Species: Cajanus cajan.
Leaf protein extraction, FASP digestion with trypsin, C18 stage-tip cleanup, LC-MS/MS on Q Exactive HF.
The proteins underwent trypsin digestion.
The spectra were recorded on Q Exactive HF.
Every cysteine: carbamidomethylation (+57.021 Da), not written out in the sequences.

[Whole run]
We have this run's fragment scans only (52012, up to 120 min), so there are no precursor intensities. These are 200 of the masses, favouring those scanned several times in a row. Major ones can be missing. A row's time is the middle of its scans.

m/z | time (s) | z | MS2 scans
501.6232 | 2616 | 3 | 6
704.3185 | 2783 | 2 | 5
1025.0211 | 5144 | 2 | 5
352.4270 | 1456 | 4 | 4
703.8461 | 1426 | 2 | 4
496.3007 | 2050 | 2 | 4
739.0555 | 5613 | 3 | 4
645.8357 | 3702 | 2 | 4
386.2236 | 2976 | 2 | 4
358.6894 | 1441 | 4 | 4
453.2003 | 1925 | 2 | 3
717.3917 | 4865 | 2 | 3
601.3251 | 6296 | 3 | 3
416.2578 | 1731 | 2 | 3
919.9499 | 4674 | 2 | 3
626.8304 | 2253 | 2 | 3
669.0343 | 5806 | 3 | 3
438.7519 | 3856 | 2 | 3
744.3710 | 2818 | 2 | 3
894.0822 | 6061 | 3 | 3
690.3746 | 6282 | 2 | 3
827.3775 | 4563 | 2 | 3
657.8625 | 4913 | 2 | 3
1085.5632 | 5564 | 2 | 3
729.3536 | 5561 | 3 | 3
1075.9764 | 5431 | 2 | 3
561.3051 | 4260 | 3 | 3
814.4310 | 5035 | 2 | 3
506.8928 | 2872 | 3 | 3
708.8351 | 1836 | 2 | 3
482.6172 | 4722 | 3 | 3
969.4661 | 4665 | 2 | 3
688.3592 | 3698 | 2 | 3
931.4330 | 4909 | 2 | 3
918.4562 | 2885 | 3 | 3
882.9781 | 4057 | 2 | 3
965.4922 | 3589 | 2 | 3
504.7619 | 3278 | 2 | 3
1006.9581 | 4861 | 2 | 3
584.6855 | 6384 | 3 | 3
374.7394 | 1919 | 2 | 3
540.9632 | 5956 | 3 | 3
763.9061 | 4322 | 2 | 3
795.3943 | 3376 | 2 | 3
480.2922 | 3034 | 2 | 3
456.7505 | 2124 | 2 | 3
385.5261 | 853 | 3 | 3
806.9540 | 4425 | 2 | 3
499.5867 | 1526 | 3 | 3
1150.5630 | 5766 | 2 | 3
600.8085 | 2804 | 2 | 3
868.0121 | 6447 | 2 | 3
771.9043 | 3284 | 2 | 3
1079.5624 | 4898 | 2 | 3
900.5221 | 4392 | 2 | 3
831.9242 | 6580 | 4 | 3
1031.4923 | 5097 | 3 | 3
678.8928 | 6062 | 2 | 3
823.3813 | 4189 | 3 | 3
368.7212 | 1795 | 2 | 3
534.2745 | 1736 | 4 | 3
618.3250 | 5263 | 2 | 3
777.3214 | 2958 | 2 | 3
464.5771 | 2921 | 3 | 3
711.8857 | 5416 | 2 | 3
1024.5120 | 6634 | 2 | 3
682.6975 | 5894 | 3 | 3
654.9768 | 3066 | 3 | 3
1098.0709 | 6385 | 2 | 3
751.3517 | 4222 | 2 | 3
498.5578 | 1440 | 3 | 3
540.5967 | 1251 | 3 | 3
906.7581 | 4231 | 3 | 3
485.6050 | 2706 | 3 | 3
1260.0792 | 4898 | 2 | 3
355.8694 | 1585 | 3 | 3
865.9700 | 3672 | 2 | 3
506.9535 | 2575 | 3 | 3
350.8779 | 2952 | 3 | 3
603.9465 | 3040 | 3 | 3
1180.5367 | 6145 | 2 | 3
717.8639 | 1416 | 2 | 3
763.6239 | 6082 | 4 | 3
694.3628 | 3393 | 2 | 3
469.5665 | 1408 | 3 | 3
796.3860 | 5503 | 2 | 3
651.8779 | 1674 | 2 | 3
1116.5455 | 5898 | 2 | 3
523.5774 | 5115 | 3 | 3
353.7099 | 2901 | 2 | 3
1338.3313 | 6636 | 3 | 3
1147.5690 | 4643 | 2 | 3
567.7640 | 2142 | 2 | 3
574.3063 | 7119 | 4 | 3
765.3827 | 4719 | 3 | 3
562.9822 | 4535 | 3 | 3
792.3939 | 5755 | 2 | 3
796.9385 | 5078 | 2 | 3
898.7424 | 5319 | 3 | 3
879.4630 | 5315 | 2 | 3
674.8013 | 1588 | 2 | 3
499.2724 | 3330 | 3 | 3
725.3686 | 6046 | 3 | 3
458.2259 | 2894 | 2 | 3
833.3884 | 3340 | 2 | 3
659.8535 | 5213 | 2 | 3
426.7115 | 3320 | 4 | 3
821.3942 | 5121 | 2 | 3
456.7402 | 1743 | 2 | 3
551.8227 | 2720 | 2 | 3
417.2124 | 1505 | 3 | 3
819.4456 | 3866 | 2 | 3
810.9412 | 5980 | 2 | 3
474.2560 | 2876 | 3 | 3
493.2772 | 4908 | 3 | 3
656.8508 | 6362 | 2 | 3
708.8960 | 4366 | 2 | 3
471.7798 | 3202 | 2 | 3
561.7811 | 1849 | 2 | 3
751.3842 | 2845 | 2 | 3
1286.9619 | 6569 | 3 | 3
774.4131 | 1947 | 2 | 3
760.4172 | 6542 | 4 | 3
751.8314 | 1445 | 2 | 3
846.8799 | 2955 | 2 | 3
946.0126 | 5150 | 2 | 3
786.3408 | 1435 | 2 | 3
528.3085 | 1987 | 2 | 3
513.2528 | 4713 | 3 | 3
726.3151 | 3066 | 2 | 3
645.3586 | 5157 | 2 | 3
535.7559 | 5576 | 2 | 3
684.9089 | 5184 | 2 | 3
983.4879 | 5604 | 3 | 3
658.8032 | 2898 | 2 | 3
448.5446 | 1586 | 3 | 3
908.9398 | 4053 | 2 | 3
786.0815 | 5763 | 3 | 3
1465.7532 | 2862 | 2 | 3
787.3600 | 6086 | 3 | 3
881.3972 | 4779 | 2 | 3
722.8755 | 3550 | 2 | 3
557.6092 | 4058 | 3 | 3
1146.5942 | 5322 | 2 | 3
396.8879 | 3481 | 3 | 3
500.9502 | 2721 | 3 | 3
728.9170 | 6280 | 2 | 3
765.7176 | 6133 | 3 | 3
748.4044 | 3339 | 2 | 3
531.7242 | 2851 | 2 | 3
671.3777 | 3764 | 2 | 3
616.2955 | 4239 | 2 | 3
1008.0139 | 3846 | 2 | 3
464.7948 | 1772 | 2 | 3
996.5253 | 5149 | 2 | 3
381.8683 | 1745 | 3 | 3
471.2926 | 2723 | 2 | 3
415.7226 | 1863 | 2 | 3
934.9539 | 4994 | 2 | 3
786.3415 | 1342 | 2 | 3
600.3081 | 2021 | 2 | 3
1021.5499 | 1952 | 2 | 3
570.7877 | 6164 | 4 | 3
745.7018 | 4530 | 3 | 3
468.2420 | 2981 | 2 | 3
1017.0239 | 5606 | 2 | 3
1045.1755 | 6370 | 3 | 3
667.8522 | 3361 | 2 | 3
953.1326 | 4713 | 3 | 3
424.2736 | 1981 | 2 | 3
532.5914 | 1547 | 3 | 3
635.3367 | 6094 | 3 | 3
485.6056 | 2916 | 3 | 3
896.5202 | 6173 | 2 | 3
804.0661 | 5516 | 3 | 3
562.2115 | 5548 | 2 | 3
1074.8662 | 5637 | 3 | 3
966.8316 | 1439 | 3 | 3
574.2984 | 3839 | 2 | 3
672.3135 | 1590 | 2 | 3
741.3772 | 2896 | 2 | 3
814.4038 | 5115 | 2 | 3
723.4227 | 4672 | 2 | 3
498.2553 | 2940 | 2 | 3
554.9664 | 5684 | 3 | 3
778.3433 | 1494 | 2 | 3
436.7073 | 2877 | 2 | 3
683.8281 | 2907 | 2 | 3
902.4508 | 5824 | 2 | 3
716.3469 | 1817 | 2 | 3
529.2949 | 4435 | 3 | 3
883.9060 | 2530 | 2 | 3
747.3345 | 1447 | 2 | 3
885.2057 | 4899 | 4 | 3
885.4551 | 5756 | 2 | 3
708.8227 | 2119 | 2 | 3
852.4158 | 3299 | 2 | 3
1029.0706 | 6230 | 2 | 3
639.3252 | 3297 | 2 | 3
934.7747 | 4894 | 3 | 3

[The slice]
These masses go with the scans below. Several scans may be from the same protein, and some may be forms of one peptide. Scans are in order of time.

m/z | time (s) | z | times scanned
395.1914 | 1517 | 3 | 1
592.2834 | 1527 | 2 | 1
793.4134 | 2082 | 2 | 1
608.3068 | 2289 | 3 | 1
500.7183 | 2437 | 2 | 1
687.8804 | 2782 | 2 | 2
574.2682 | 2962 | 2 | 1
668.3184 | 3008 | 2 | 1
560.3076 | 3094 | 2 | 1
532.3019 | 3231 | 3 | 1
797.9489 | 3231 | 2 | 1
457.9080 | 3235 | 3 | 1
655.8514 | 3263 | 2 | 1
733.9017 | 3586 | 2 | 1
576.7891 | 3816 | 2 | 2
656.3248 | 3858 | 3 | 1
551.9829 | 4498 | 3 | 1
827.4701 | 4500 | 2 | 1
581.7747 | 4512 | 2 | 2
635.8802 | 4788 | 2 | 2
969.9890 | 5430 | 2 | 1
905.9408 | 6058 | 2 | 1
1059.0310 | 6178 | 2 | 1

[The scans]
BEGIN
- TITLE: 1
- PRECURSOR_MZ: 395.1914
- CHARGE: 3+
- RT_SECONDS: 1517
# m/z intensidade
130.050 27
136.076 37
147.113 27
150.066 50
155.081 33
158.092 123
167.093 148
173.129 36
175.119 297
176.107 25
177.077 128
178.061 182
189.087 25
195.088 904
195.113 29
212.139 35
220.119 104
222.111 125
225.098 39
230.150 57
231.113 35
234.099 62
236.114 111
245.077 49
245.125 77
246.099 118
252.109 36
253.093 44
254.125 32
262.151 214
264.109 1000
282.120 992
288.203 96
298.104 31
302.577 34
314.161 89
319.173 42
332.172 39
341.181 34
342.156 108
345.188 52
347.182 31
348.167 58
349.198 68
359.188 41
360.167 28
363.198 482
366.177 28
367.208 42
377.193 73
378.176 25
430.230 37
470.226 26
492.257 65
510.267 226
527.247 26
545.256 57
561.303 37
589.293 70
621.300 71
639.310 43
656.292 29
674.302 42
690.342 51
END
Candidate sequences:
- TKEADEFTSR | confident, 99%
From: Glutathione synthetase (KK1_010506, A0A151TW22)
Explained peaks:
  363.198 y3
  175.119 y1
  510.267 y4
  262.151 y2
  158.092 y1-NH3
  245.125 y2-NH3
  621.300 y5-H2O
  492.257 y4-H2O
  230.150 b2
  545.256 b5
  345.188 y3-H2O
  639.310 y5
  674.302 b6
  430.230 b4
  212.139 b2-H2O
  341.181 b3-H2O
  656.292 b6-H2O
  527.247 b5-H2O

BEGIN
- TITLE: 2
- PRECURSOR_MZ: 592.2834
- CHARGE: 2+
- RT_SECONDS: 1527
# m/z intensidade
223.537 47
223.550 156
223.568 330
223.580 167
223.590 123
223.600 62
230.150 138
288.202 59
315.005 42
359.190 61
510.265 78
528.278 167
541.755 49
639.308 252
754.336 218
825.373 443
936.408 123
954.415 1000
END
Same neutral mass as scan 1, in a different charge state and at about the same time. Shared peaks include that scan's b2, y4 and y5.
Candidate sequences:
- TKEADEFTSR | confident, 99%
From: Glutathione synthetase (KK1_010506, A0A151TW22)
Explained peaks:
  954.415 y8
  825.373 y7
  639.308 y5
  754.336 y6
  230.150 b2
  936.408 y8-H2O
  510.265 y4
  359.190 b3
  541.755 y9++

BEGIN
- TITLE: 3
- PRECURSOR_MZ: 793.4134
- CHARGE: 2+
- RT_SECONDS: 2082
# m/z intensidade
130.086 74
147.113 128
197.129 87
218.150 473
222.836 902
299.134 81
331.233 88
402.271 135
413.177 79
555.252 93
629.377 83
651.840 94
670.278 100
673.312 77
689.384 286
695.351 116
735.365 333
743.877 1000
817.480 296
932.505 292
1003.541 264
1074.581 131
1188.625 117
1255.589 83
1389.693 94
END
Candidate sequences:
- VPSNNAADKSAEALAK | confident, 99%
From: Glutathione synthetase (KK1_010506, A0A151TW22)
Explained peaks:
  743.877 y15++
  218.150 y2
  735.365 y15-NH3++
  817.480 y8
  932.505 y9
  689.384 y7
  1003.541 y10
  402.271 y4
  1074.581 y11
  147.113 y1
  1188.625 y12
  695.351 y14++
  651.840 y13++
  1389.693 y14
  555.252 internal PSNNAA
  331.233 y3
  197.129 b2
  1255.589 b13
  299.134 internal PSN
  413.177 internal PSNN
  130.086 y1-NH3

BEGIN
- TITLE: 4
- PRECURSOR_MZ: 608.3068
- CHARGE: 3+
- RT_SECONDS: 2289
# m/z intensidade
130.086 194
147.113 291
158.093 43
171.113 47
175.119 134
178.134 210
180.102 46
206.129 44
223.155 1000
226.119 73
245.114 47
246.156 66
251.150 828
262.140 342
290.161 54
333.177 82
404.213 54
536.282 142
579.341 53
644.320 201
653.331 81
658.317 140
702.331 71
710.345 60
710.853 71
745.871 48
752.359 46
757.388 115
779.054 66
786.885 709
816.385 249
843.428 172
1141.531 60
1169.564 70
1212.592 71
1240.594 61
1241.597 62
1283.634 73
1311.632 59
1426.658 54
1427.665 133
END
Candidate sequences:
- HLGLDSERVPSNNAADK | confident, 99%
From: Glutathione synthetase (KK1_010506, A0A151TW22)
Explained peaks:
  223.155 a2
  251.150 b2
  786.885 y15++
  262.140 y2
  147.113 y1
  816.385 y8
  644.320 y12++
  130.086 y1-NH3
  843.428 y16++
  536.282 b5
  333.177 y3
  653.331 b12++
  290.161 b3-H2O
  404.213 y4
  745.871 b14++
  245.114 y2-NH3
  171.113 internal LG
  752.359 b7

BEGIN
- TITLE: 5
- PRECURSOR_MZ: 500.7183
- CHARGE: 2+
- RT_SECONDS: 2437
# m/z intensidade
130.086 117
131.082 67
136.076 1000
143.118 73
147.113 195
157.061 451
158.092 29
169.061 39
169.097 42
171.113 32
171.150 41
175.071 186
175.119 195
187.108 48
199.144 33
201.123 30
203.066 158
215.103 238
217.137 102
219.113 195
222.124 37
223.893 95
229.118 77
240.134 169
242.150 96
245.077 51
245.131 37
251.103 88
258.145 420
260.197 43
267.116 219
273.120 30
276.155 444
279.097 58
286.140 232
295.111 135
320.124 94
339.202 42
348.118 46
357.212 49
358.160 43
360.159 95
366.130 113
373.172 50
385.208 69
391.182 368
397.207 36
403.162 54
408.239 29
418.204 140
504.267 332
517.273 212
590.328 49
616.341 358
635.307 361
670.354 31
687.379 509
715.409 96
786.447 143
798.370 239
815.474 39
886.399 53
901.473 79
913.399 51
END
Candidate sequences:
- SDYMIDEK | fairly confident, 90%
- SDYMLDEK | doubtful, 5%
The sequence fits with Ile and with Leu.
From: Glutathione synthetase (KK1_010506, A0A151TW22)
Explained peaks (top candidate):
  136.076 Imm-Y
  276.155 y2
  258.145 y2-H2O
  391.182 y3
  635.307 y5
  504.267 y4
  798.370 y6
  267.116 internal YM-CO
  147.113 y1
  175.071 a2
  203.066 b2
  295.111 internal YM
  130.086 y1-NH3
  366.130 b3
  217.137 internal MI-CO
  360.159 internal MID
  251.103 internal DY-CO
  229.118 internal ID
  279.097 internal DY
  913.399 y7
  245.077 internal DE
  373.172 y3-H2O
  348.118 b3-H2O
  358.160 internal IDE
  245.131 internal MI
  201.123 internal ID-CO
Probably co-isolated: VDAVVVGADR/2 at m/z 500.77, with y1 175.119, b2 215.103, b3 286.140, b4 385.208, y4 418.204, y5 517.273, y6 616.341, y7 715.409, y8 786.447, y9 901.473

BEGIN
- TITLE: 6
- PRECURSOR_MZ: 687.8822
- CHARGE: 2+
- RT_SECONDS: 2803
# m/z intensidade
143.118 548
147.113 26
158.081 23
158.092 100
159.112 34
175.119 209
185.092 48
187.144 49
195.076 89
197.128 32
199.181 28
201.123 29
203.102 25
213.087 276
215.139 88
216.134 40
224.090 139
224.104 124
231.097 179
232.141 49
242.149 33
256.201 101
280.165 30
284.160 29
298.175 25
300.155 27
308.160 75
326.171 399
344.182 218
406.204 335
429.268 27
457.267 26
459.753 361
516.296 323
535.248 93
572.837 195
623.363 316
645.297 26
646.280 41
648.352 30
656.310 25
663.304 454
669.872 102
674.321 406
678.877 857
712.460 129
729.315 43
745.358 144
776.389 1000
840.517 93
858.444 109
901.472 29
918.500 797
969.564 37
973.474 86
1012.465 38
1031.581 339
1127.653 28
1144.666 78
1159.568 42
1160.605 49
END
Candidate sequences:
- ETLLK[Methyl]LQESGSR | fairly confident, 90%
From: Glutathione synthetase (KK1_010506, A0A151TW22)
Explained peaks:
  776.389 y7
  678.877 p-H2O++
  918.500 y8
  663.304 y6
  326.171 b3-H2O
  459.753 y8++
  1031.581 y9
  406.204 y4
  516.296 y9++
  623.363 y11++
  213.087 b2-H2O
  344.182 b3
  175.119 y1
  572.837 y10++
  231.097 b2
  712.460 b6
  256.201 internal LK[Methyl]
  158.092 y1-NH3
  840.517 b7
  535.248 y5
  215.139 internal TL
  1144.666 y10
  187.144 internal TL-CO
  646.280 y6-NH3
  969.564 b8
  242.149 internal LQ
  197.128 internal TL-H2O
  901.472 y8-NH3
  429.268 a4
  645.297 y6-H2O
  457.267 b4
  203.102 a2

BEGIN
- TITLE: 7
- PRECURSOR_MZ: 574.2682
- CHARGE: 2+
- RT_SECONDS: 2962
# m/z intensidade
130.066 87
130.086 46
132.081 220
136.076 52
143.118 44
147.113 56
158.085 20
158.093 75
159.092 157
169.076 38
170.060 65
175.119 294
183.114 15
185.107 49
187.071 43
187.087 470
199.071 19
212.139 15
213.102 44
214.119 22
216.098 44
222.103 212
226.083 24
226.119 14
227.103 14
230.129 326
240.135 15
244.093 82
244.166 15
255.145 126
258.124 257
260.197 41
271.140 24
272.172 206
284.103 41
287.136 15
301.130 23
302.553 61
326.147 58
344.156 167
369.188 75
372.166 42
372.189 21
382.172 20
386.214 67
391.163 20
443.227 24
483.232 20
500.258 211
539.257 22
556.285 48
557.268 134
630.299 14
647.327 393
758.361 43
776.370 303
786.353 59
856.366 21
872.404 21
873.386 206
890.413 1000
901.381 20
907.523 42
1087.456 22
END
Candidate sequences:
- AWNEFNNPR | confident, 99%
From: Glutathione synthetase (KK1_010506, A0A151TW22)
Explained peaks:
  890.413 y7
  647.327 y5
  230.129 a2
  776.370 y6
  175.119 y1
  258.124 b2
  500.258 y4
  272.172 y2
  873.386 y7-NH3
  159.092 Imm-W
  255.145 y2-NH3
  244.093 internal NE
  158.093 y1-NH3
  369.188 y3-NH3
  386.214 y3
  326.147 internal NNP
  216.098 internal NE-CO
  758.361 y6-H2O
  372.166 b3
  226.083 internal NE-H2O
  301.130 internal WN
  872.404 y7-H2O
  391.163 internal NEF
  483.232 y4-NH3
  630.299 y5-NH3

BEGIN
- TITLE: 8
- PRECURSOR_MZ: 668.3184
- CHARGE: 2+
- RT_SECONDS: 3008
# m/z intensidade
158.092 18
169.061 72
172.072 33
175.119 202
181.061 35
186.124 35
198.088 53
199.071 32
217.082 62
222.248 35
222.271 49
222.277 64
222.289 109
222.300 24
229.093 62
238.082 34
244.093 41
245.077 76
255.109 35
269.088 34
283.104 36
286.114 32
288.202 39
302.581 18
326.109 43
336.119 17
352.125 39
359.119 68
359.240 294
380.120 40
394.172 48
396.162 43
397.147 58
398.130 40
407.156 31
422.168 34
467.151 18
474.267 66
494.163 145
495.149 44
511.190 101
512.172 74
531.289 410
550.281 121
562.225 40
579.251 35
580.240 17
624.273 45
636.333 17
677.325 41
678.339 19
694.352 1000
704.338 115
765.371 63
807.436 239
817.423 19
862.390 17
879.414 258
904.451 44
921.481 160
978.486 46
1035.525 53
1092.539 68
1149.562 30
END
Candidate sequences:
- EGGGNNIYGDALR | confident, 99%
From: Glutathione synthetase (KK1_010506, A0A151TW22)
Explained peaks:
  694.352 y6
  531.289 y5
  359.240 y3
  807.436 y7
  175.119 y1
  921.481 y8
  511.190 b6-H2O
  512.172 b6-NH3
  169.061 b2-H2O
  1092.539 y10
  474.267 y4
  229.093 internal NN
  397.147 b5-H2O
  1035.525 y9
  624.273 b7-H2O
  904.451 y8-NH3
  244.093 b3
  677.325 y6-NH3
  398.130 b5-NH3
  288.202 y2
  283.104 b4-H2O
  172.072 internal GN
  286.114 internal GNN
  407.156 internal YGDA
  1149.562 y11
  158.092 y1-NH3
  336.119 internal YGD

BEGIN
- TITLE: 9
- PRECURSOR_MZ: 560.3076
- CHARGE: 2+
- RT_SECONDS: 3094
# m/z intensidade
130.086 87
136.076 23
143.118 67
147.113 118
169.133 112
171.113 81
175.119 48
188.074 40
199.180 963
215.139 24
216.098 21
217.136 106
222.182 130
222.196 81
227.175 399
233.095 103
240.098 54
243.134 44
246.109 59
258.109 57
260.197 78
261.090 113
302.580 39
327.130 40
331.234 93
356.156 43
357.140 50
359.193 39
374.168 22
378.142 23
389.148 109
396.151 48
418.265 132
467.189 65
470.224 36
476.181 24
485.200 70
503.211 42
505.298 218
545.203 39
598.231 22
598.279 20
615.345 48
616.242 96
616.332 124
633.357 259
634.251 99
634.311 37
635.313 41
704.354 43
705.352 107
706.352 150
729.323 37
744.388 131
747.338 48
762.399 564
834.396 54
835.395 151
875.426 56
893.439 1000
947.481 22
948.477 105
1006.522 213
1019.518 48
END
Candidate sequences:
- LLMEQSSAIK | confident, 99%
From: Glutathione synthetase (KK1_010506, A0A151TW22)
Explained peaks:
  893.439 y8
  199.180 a2
  762.399 y7
  227.175 b2
  633.357 y6
  505.298 y5
  1006.522 y9
  418.265 y4
  744.388 y7-H2O
  616.332 y6-NH3
  147.113 y1
  261.090 internal ME
  389.148 internal MEQ
  233.095 internal ME-CO
  331.234 y3
  130.086 y1-NH3
  260.197 y2
  246.109 internal SSA
  258.109 internal EQ
  875.426 y8-H2O
  240.098 internal EQ-H2O
  615.345 y6-H2O
  359.193 internal SSAI
  476.181 internal MEQS
  374.168 internal QSSA
  216.098 internal QS

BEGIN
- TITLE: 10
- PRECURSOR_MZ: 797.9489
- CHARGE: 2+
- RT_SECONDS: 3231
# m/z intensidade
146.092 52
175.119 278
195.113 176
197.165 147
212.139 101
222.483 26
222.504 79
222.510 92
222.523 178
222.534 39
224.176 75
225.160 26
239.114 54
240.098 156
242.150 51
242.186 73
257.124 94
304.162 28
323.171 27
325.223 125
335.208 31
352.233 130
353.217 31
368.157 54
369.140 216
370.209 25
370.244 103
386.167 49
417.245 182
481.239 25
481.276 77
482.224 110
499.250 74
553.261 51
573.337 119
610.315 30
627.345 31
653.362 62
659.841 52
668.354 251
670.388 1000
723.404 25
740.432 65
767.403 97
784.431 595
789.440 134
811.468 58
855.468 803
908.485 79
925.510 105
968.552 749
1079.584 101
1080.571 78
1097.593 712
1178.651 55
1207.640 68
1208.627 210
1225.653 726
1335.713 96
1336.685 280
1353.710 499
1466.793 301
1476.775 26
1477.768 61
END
Candidate sequences:
- KIQQELANPGVLER | confident, 99%
From: Glutathione synthetase (KK1_010506, A0A151TW22)
Explained peaks:
  670.388 y6
  855.468 y8
  968.552 y9
  1225.653 y11
  1097.593 y10
  784.431 y7
  1353.710 y12
  1466.793 y13
  1336.685 y12-NH3
  175.119 y1
  668.354 y12-H2O++
  1208.627 y11-NH3
  417.245 y3
  789.440 p-NH3++
  352.233 b3-H2O
  573.337 y5
  925.510 b8
  370.244 b3
  1079.584 b10
  767.403 y7-NH3
  1335.713 y12-H2O
  257.124 internal QQ
  908.485 b8-NH3
  1080.571 y10-NH3
  481.276 b4-NH3
  224.176 b2-H2O
  499.250 internal IQQE
  242.186 b2
  1207.640 y11-H2O
  740.432 b6
  653.362 y6-NH3
  811.468 b7
  1178.651 b11
  368.157 internal QQE-H2O
  242.150 internal IQ
  386.167 internal QQE
  353.217 b3-NH3
  627.345 b5
  610.315 b5-NH3
  304.162 y2
  225.160 b2-NH3
  723.404 b6-NH3
  370.209 internal IQQ

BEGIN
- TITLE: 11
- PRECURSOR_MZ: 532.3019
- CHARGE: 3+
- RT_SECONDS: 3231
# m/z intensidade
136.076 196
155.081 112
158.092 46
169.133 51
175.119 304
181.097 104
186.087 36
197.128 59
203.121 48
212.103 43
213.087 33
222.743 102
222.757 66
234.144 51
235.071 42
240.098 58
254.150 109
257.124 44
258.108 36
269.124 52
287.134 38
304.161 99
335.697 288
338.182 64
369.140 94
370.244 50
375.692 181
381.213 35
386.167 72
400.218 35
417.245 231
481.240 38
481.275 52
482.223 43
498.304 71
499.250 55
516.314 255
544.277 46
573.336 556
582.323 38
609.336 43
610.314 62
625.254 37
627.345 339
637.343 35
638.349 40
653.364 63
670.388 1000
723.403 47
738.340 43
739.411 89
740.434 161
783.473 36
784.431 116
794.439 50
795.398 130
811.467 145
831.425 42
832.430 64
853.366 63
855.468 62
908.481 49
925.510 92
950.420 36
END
The same neutral mass as scan 10, at another charge and at about the same time. Recurring here: that scan's b8, y1, y2, y3, y5, y6, y7 and y8.
Candidate sequences:
- KIQQELANPGVLER | confident, 99%
From: Glutathione synthetase (KK1_010506, A0A151TW22)
Explained peaks:
  670.388 y6
  573.336 y5
  627.345 b5
  175.119 y1
  335.697 y6++
  516.314 y4
  417.245 y3
  740.434 b6
  811.467 b7
  784.431 y7
  155.081 internal PG
  254.150 internal PGV
  304.161 y2
  925.510 b8
  386.167 internal QQE
  498.304 b4
  653.364 y6-NH3
  855.468 y8
  610.314 b5-NH3
  240.098 internal QE-H2O
  499.250 internal IQQE
  481.275 b4-NH3
  269.124 internal NPG
  794.439 b7-NH3
  370.244 b3
  908.481 b8-NH3
  723.403 b6-NH3
  158.092 y1-NH3
  257.124 internal QQ
  212.103 internal NP
  609.336 b5-H2O
  287.134 y2-NH3
  783.473 a7
  186.087 internal AN
  258.108 internal QE
  400.218 y3-NH3

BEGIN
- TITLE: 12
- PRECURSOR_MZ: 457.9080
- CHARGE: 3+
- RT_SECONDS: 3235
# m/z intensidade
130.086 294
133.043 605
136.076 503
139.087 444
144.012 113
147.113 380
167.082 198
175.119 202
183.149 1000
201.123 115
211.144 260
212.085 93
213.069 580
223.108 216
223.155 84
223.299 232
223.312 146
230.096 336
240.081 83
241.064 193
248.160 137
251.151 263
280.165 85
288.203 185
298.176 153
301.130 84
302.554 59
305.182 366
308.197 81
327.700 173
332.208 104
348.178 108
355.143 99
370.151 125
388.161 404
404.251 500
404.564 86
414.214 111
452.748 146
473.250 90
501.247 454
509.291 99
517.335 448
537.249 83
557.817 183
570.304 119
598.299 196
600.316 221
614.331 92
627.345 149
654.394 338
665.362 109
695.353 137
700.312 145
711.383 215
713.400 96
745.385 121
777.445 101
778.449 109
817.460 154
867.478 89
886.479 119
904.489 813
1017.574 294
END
Candidate sequences:
- CPPISYHLVGTK | confident, 99%
From: Glutathione synthetase (KK1_010506, A0A151TW22)
Explained peaks:
  183.149 internal PI-CO
  904.489 y8
  133.043 a1
  136.076 Imm-Y
  404.251 y4
  501.247 internal ISYH
  517.335 y5
  388.161 internal SYH
  147.113 y1
  305.182 y3
  654.394 y6
  230.096 a2
  1017.574 y9
  130.086 y1-NH3
  251.151 internal HL
  211.144 internal PI
  711.383 internal PISYHL
  598.299 internal PISYH
  557.817 y10++
  327.700 y6++
  817.460 y7
  298.176 internal PIS
  452.748 y8++
  700.312 b6-H2O
  695.353 internal PPISYH
  248.160 y2
  370.151 internal SYH-H2O
  886.479 y8-H2O
  201.123 internal IS
  414.214 internal YHL
  509.291 y9++
  355.143 b3
  404.564 y11+++
  280.165 internal PIS-H2O
  223.155 internal HL-CO
  301.130 internal YH
  240.081 b2-H2O
  537.249 b5-H2O
  308.197 internal PPI

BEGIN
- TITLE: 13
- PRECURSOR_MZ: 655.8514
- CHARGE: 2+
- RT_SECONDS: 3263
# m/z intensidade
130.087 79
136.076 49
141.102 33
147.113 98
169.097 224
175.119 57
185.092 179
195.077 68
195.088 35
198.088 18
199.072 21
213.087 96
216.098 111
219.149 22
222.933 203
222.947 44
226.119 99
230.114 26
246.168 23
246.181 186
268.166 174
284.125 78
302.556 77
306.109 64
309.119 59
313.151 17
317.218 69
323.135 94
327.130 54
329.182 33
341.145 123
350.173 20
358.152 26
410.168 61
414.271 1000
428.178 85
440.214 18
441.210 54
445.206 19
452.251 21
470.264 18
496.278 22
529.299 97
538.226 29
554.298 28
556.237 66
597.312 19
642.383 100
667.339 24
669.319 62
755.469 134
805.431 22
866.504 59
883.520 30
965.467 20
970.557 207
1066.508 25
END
Candidate sequences:
- DPQSQLIDPAVK | confident, 99%
From: Dihydroflavonol-4-reductase (KK1_043418, A0A151QZ54)
Explained peaks:
  414.271 y4
  169.097 internal PA
  970.557 y9
  246.181 y2
  185.092 a2
  268.166 internal PAV
  755.469 y7
  341.145 b3
  216.098 internal QS
  642.383 y6
  226.119 internal PQ
  147.113 y1
  529.299 y5
  213.087 b2
  323.135 b3-H2O
  428.178 b4
  130.087 y1-NH3
  284.125 internal DPA
  317.218 y3
  195.077 b2-H2O
  556.237 b5
  669.319 b6
  410.168 b4-H2O
  866.504 y8-NH3
  441.210 internal PQSQ
  141.102 internal PA-CO
  329.182 internal SQL
  883.520 y8
  538.226 b5-H2O
  470.264 internal QLID
  198.088 internal QS-H2O
  313.151 a3

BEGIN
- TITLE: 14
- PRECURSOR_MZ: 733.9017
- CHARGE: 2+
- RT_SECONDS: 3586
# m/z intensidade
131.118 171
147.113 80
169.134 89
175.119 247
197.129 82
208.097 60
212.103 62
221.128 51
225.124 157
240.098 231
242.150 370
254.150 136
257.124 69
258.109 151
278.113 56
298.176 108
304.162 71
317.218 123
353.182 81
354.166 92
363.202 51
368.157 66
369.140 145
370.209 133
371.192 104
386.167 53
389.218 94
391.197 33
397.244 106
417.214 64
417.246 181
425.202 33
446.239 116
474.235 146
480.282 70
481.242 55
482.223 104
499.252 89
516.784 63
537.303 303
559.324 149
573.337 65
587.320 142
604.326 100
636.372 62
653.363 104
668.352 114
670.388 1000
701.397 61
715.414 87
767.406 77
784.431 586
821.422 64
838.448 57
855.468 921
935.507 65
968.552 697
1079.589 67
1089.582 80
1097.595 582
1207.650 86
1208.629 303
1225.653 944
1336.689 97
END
Compared with scan 10, the neutral mass is about 128.09 Da lighter. The peaks in common include scan 10's y3, y5, y6, y7, y8, y9, y10 and y11. Moved by the same mass: that scan's b3 to 242.150 (b2 here), b5 to 499.252 (b4 here).
Candidate sequences:
- IQQELANPGVLER | confident, 99%
From: Glutathione synthetase (KK1_010506, A0A151TW22)
Explained peaks:
  670.388 y6
  1225.653 y11
  855.468 y8
  968.552 y9
  784.431 y7
  1097.595 y10
  242.150 b2
  1208.629 y11-NH3
  175.119 y1
  240.098 internal QE-H2O
  417.246 y3
  225.124 b2-NH3
  258.109 internal QE
  254.150 internal PGV
  370.209 b3
  668.352 y12-H2O++
  482.223 b4-NH3
  653.363 y6-NH3
  371.192 internal QEL
  604.326 y11-H2O++
  1336.689 y12-NH3
  499.252 b4
  1207.650 y11-H2O
  353.182 b3-NH3
  767.406 y7-NH3
  304.162 y2
  257.124 internal QQ
  1079.589 y10-H2O
  368.157 internal QQE-H2O
  573.337 y5
  212.103 internal NP
  838.448 y8-NH3
  481.242 b4-H2O
  386.167 internal QQE

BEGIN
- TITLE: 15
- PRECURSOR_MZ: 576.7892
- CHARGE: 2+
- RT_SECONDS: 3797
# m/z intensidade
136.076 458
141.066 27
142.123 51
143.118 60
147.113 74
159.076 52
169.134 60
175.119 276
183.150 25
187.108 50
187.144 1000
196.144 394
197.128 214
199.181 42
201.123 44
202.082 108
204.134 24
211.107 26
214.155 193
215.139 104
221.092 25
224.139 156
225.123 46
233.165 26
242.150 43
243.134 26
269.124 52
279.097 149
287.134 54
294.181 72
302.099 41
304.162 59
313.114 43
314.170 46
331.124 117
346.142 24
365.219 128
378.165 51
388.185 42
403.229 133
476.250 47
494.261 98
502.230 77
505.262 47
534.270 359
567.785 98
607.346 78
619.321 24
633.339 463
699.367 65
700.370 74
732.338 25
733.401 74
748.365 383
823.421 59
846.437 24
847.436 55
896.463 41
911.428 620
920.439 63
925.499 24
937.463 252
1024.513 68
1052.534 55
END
Candidate sequences:
- QLYDVMVER | confident, 99%
From: DUF3119 family protein (KK1_001909, A0A151SLH3)
Explained peaks:
  911.428 y7
  633.339 y5
  136.076 Imm-Y
  748.365 y6
  534.270 y4
  175.119 y1
  214.155 a2
  224.139 b2-H2O
  279.097 internal YD
  403.229 y3
  567.785 p-H2O++
  502.230 b4-H2O
  1024.513 y8
  304.162 y2
  287.134 y2-NH3
  378.165 internal YDV
  225.123 b2-NH3
  242.150 b2
  388.185 b3-NH3
  732.338 b6-H2O
  346.142 internal DVM

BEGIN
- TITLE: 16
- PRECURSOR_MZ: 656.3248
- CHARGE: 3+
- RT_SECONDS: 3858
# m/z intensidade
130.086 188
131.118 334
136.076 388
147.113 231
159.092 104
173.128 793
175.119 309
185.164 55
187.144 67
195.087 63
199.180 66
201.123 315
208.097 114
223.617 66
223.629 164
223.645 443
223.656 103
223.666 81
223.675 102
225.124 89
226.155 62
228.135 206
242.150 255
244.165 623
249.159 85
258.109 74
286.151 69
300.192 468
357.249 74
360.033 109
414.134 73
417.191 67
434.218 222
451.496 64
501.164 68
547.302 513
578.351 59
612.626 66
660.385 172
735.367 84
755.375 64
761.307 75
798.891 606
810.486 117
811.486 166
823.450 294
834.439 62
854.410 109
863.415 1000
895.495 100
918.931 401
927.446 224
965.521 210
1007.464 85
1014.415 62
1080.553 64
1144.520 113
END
Candidate sequences:
- LQESGSREDAAYILMQR | confident, 99%
From: Glutathione synthetase (KK1_010506, A0A151TW22)
Explained peaks:
  863.415 y15++
  798.891 y14++
  547.302 y4
  918.931 y16-NH3++
  136.076 Imm-Y
  175.119 y1
  823.450 y6
  242.150 b2
  927.446 y16++
  434.218 y3
  965.521 y8
  660.385 y5
  1144.520 b11
  854.410 y15-H2O++
  225.124 b2-NH3
  258.109 internal QE
  286.151 y2-NH3
  417.191 y3-NH3
  1080.553 y9
  755.375 y13++

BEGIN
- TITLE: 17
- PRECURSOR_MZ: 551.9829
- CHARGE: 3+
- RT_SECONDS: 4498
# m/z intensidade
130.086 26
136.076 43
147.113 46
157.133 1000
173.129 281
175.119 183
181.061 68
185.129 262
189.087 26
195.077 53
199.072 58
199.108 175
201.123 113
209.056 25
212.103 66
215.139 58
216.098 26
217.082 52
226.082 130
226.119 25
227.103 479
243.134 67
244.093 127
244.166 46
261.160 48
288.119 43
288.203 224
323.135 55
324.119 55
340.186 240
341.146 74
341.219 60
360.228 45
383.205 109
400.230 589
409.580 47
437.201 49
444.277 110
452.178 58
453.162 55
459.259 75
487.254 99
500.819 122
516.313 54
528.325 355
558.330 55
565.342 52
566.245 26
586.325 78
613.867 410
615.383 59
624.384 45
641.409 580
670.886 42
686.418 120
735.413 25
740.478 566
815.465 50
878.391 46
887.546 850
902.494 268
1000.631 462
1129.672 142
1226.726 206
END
Candidate sequences:
- AIENPELFVLKPQR | confident, 99%
From: Glutathione synthetase (KK1_010506, A0A151TW22)
Explained peaks:
  157.133 a2
  887.546 y7
  400.230 y3
  641.409 y5
  740.478 y6
  227.103 internal PE
  1000.631 y8
  613.867 y10++
  528.325 y4
  185.129 b2
  340.186 internal PEL
  1226.726 y10
  175.119 y1
  199.108 internal PE-CO
  1129.672 y9
  226.082 internal EN-H2O
  244.093 internal EN
  500.819 y8++
  444.277 y7++
  383.205 y3-NH3
  487.254 internal PELF
  586.325 internal PELFV
  341.146 internal ENP
  243.134 internal IE
  212.103 internal NP
  215.139 internal IE-CO
  323.135 internal ENP-H2O
  565.342 y9++
  261.160 internal LF
  624.384 y5-NH3
  360.228 internal LFV
  670.886 y11++
  216.098 internal EN-CO
  735.413 y12++
  226.119 internal PQ

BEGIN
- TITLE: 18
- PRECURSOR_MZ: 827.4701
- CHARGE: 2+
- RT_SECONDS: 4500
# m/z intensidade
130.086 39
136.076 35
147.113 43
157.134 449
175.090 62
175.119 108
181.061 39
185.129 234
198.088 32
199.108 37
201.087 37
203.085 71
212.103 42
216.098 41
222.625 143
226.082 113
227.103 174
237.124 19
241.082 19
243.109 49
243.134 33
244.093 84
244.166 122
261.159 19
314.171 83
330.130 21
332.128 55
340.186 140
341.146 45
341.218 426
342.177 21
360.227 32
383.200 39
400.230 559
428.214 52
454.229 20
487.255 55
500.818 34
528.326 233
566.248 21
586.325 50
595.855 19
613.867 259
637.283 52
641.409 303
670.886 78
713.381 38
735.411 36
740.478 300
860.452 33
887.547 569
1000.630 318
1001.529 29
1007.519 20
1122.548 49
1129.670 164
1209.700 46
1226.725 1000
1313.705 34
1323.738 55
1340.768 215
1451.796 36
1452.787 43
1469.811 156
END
The same neutral mass as scan 17, at another charge and at about the same time. The peaks in common include that scan's y7, y8, y8++, y9, y10, y10++, y11++ and y12++.
Candidate sequences:
- AIENPELFVLKPQR | confident, 99%
From: Glutathione synthetase (KK1_010506, A0A151TW22)
Explained peaks:
  1226.725 y10
  887.547 y7
  400.230 y3
  157.134 a2
  1000.630 y8
  641.409 y5
  740.478 y6
  613.867 y10++
  185.129 b2
  528.326 y4
  1340.768 y11
  227.103 internal PE
  1129.670 y9
  1469.811 y12
  340.186 internal PEL
  226.082 internal EN-H2O
  175.119 y1
  244.093 internal EN
  314.171 b3
  670.886 y11++
  1323.738 y11-NH3
  487.255 internal PELF
  637.283 b6-NH3
  428.214 b4
  586.325 internal PELFV
  1209.700 y10-NH3
  341.146 internal ENP
  1452.787 y12-NH3
  212.103 internal NP
  216.098 internal EN-CO
  383.200 y3-NH3
  199.108 internal PE-CO
  735.411 y12++
  1451.796 y12-H2O
  500.818 y8++
  243.134 internal IE
  360.227 internal LFV
  454.229 internal IENP
  261.159 internal LF
Probably co-isolated: MAEEADFFGDTVPPK/2 at m/z 827.38, with y1 147.113, b2 203.085, y2 244.166, b3 332.128, y3 341.218, y7 713.381, y8 860.452, y9 1007.519, y10 1122.548

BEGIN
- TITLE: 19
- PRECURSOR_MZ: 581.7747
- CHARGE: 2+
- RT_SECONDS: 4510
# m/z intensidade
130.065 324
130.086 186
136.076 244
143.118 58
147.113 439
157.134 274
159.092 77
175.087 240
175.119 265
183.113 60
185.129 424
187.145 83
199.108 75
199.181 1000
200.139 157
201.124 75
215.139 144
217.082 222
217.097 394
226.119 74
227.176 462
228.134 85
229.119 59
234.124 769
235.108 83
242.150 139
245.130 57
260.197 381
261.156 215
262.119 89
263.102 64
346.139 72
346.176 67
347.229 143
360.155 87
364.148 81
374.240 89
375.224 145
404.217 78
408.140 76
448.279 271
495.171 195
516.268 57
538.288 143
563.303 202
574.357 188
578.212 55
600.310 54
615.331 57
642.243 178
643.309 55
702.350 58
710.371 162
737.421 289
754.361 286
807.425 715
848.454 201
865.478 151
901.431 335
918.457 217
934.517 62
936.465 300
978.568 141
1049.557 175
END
Candidate sequences:
- NFFSEYDIK | confident, 99%
From: Dihydroflavonol-4-reductase (KK1_043418, A0A151QZ54)
Explained peaks:
  234.124 a2
  147.113 y1
  260.197 y2
  901.431 y7
  754.361 y6
  136.076 Imm-Y
  495.171 internal SEYD
  130.086 y1-NH3
  375.224 y3
  538.288 y4
  262.119 b2
  364.148 internal FSE
  408.140 internal EYD
  346.139 internal FSE-H2O

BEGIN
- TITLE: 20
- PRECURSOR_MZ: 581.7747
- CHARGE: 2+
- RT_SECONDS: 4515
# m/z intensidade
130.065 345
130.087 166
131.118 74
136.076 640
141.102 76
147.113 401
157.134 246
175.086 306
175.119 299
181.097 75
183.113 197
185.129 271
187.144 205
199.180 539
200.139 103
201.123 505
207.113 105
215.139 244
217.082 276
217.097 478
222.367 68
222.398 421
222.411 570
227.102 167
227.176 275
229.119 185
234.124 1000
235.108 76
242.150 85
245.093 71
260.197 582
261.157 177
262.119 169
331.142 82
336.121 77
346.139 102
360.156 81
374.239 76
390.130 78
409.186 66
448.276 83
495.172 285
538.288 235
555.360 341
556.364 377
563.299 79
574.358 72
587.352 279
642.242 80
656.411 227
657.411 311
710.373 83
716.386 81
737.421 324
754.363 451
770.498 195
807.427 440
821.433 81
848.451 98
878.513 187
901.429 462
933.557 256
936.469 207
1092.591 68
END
Same precursor as scan 19 and at about the same time. Recurring here: that scan's b2, y1, y2, y4, y6 and y7.
Candidate sequences:
- NFFSEYDIK | confident, 99%
From: Dihydroflavonol-4-reductase (KK1_043418, A0A151QZ54)
Explained peaks:
  234.124 a2
  136.076 Imm-Y
  260.197 y2
  901.429 y7
  754.363 y6
  147.113 y1
  495.172 internal SEYD
  538.288 y4
  262.119 b2
  130.087 y1-NH3
  245.093 b2-NH3
  409.186 b3

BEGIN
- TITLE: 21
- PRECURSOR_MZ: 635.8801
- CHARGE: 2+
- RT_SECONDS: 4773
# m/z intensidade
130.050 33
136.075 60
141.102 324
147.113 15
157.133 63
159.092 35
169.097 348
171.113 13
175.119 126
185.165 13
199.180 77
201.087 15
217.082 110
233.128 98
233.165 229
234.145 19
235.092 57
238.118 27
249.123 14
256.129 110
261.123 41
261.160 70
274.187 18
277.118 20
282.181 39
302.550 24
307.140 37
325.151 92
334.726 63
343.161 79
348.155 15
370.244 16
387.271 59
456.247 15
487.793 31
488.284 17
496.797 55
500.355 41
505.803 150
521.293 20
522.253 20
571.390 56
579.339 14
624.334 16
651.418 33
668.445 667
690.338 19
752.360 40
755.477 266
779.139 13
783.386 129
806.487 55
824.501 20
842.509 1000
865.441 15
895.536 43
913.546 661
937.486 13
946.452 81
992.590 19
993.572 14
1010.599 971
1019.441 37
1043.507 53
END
Candidate sequences:
- IFPASSPAILVR | confident, 99%
From: Glutathione synthetase (KK1_010506, A0A151TW22)
Explained peaks:
  842.509 y8
  1010.599 y10
  668.445 y6
  913.546 y9
  169.097 internal PA
  141.102 internal PA-CO
  755.477 y7
  233.165 a2
  505.803 y10++
  175.119 y1
  256.129 internal PAS
  343.161 internal PASS
  261.160 b2
  334.726 y6++
  387.271 y3
  571.390 y5
  496.797 y10-H2O++
  895.536 y9-H2O
  500.355 y4
  282.181 internal PAI
  651.418 y6-NH3
  238.118 internal PAS-H2O
  824.501 y8-H2O
  992.590 y10-H2O
  274.187 y2
  370.244 y3-NH3
  993.572 y10-NH3
  579.339 y11++

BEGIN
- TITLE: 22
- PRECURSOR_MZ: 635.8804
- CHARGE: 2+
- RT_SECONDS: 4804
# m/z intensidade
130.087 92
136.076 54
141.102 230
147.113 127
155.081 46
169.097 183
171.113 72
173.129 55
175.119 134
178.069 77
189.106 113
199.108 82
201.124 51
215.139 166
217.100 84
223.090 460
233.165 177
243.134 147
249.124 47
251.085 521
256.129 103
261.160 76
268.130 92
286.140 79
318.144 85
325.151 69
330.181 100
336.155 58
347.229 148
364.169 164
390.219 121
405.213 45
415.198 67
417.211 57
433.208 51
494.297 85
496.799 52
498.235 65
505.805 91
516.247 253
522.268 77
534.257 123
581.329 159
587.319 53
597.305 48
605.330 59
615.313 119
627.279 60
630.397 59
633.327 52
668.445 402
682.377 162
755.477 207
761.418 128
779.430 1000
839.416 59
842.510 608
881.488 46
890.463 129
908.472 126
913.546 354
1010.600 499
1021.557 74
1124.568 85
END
The same precursor as scan 21. Recurring here: that scan's b2, y1, y6, y7, y8, y9, y10 and y10++.
Candidate sequences:
- IFPASSPAILVR | confident, 99%
From: Glutathione synthetase (KK1_010506, A0A151TW22)
Explained peaks:
  842.510 y8
  1010.600 y10
  668.445 y6
  913.546 y9
  755.477 y7
  233.165 a2
  175.119 y1
  256.129 internal PAS
  505.805 y10++
  261.160 b2
  496.799 y10-H2O++

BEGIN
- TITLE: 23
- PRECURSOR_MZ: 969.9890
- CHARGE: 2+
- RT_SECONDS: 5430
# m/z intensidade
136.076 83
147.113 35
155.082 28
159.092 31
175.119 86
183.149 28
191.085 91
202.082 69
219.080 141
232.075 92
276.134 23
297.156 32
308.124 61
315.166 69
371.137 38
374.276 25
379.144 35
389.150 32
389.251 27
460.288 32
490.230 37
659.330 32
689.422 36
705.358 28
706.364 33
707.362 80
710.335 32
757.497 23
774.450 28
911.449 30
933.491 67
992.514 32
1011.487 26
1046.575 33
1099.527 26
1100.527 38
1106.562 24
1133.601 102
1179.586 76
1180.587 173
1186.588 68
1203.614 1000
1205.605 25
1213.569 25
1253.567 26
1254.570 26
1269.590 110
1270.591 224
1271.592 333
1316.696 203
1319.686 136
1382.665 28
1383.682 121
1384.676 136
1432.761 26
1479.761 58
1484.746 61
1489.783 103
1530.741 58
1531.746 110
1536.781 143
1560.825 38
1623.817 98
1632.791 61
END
Candidate sequences:
- ACFAGLWSLEDSDIVKK | fairly confident, 90%
From: Glutathione synthetase (KK1_010506, A0A151TW22)
Explained peaks:
  1319.686 y11
  1489.783 y13
  1133.601 y10
  232.075 b2
  933.491 y8
  1560.825 y14
  689.422 y6
  147.113 y1
  379.144 b3
  1046.575 y9
  159.092 Imm-W
  1432.761 y12
  374.276 y3

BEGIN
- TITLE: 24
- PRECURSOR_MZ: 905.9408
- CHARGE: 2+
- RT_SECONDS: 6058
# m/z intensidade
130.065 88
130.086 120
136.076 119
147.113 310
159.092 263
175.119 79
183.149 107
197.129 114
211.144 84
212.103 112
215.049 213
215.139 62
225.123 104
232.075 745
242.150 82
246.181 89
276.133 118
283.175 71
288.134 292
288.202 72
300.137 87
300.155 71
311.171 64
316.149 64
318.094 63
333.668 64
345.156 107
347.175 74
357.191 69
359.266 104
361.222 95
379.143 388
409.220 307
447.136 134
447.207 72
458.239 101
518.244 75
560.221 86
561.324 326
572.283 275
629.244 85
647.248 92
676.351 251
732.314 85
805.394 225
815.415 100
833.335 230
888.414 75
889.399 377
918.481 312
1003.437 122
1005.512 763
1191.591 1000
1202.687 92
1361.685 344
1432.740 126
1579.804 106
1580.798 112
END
Against scan 23, this peptide measures about 128.10 Da lighter. Shared peaks include that scan's b2, b3 and y1. Moved by the same mass: that scan's y3 to 246.181 (y2 here), y6 to 561.324 (y5 here), y8 to 805.394 (y7 here), y9 to 918.481 (y8 here), y10 to 1005.512 (y9 here).
Candidate sequences:
- ACFAGLWSLEDSDIVK | confident, 99%
From: Glutathione synthetase (KK1_010506, A0A151TW22)
Explained peaks:
  1191.591 y10
  1005.512 y9
  232.075 b2
  379.143 b3
  1361.685 y12
  561.324 y5
  918.481 y8
  147.113 y1
  159.092 Imm-W
  676.351 y6
  805.394 y7
  447.136 internal EDSD
  1432.740 y13
  130.086 y1-NH3
  276.133 internal FAG
  1580.798 y14 M+1
  1579.804 y14
  359.266 y3
  246.181 y2
  242.150 internal AGL
  357.191 internal GLW
  316.149 internal SDI
  318.094 internal DSD

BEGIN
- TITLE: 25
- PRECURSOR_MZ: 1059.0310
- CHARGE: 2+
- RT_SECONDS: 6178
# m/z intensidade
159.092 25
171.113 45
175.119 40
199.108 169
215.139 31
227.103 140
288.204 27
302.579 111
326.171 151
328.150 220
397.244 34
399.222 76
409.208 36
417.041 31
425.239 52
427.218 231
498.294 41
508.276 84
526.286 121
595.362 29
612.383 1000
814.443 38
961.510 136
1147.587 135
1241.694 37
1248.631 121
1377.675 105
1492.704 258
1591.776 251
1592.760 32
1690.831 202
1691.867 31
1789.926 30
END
Candidate sequences:
- TPEVVVDETWFSDPNILR | confident, 99%
From: Dihydroflavonol-4-reductase (KK1_043418, A0A151QZ54)
Explained peaks:
  612.383 y5
  1492.704 y12
  1591.776 y13
  427.218 b4
  328.150 b3
  1690.831 y14
  199.108 b2
  326.171 internal PEV
  227.103 internal PE
  961.510 y8
  1147.587 y9
  1248.631 y10
  526.286 b5
  1377.675 y11
  508.276 b5-H2O
  399.222 a4
  425.239 internal PEVV
  171.113 a2
  498.294 a5
  175.119 y1
  814.443 y7
  409.208 b4-H2O
  595.362 y5-NH3
  288.204 y2
  159.092 Imm-W

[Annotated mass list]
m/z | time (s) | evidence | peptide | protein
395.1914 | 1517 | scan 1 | TKEADEFTSR | Glutathione synthetase (A0A151TW22)
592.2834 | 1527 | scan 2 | TKEADEFTSR | Glutathione synthetase (A0A151TW22)
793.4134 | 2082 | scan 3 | VPSNNAADKSAEALAK | Glutathione synthetase (A0A151TW22)
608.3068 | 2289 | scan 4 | HLGLDSERVPSNNAADK | Glutathione synthetase (A0A151TW22)
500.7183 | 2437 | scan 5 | SDYMIDEK | Glutathione synthetase (A0A151TW22)
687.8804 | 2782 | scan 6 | ETLLK[Methyl]LQESGSR | Glutathione synthetase (A0A151TW22)
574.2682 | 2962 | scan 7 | AWNEFNNPR | Glutathione synthetase (A0A151TW22)
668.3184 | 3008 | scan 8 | EGGGNNIYGDALR | Glutathione synthetase (A0A151TW22)
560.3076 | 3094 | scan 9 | LLMEQSSAIK | Glutathione synthetase (A0A151TW22)
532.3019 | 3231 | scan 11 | KIQQELANPGVLER | Glutathione synthetase (A0A151TW22)
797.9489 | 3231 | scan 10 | KIQQELANPGVLER | Glutathione synthetase (A0A151TW22)
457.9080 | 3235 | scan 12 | CPPISYHLVGTK | Glutathione synthetase (A0A151TW22)
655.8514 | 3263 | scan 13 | DPQSQLIDPAVK | Dihydroflavonol-4-reductase (A0A151QZ54)
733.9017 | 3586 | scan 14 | IQQELANPGVLER | Glutathione synthetase (A0A151TW22)
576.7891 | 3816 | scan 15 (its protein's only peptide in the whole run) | QLYDVMVER | DUF3119 family protein (A0A151SLH3) (rests on one peptide)
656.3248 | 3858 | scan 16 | LQESGSREDAAYILMQR | Glutathione synthetase (A0A151TW22)
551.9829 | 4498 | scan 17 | AIENPELFVLKPQR | Glutathione synthetase (A0A151TW22)
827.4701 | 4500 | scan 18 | AIENPELFVLKPQR | Glutathione synthetase (A0A151TW22)
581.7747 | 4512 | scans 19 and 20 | NFFSEYDIK | Dihydroflavonol-4-reductase (A0A151QZ54)
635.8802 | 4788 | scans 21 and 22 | IFPASSPAILVR | Glutathione synthetase (A0A151TW22)
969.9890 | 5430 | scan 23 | ACFAGLWSLEDSDIVKK | Glutathione synthetase (A0A151TW22)
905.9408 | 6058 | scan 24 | ACFAGLWSLEDSDIVK | Glutathione synthetase (A0A151TW22)
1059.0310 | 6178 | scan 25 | TPEVVVDETWFSDPNILR | Dihydroflavonol-4-reductase (A0A151QZ54)

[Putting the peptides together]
- Scans 1, 2, 3, 4, 5, 6, 7, 8, 9, 10, 11, 12, 14, 16, 17, 18, 21, 22, 23 and 24: 16 peptides of Glutathione synthetase (KK1_010506, A0A151TW22). These scans cover residues 117-126, 150-157, 194-226, 315-350 and 363-440 of its 501 residues.
- Scans 13, 19, 20 and 25: 3 peptides of Dihydroflavonol-4-reductase (KK1_043418, A0A151QZ54). These scans cover residues 95-106, 141-158 and 177-185 of its 325 residues.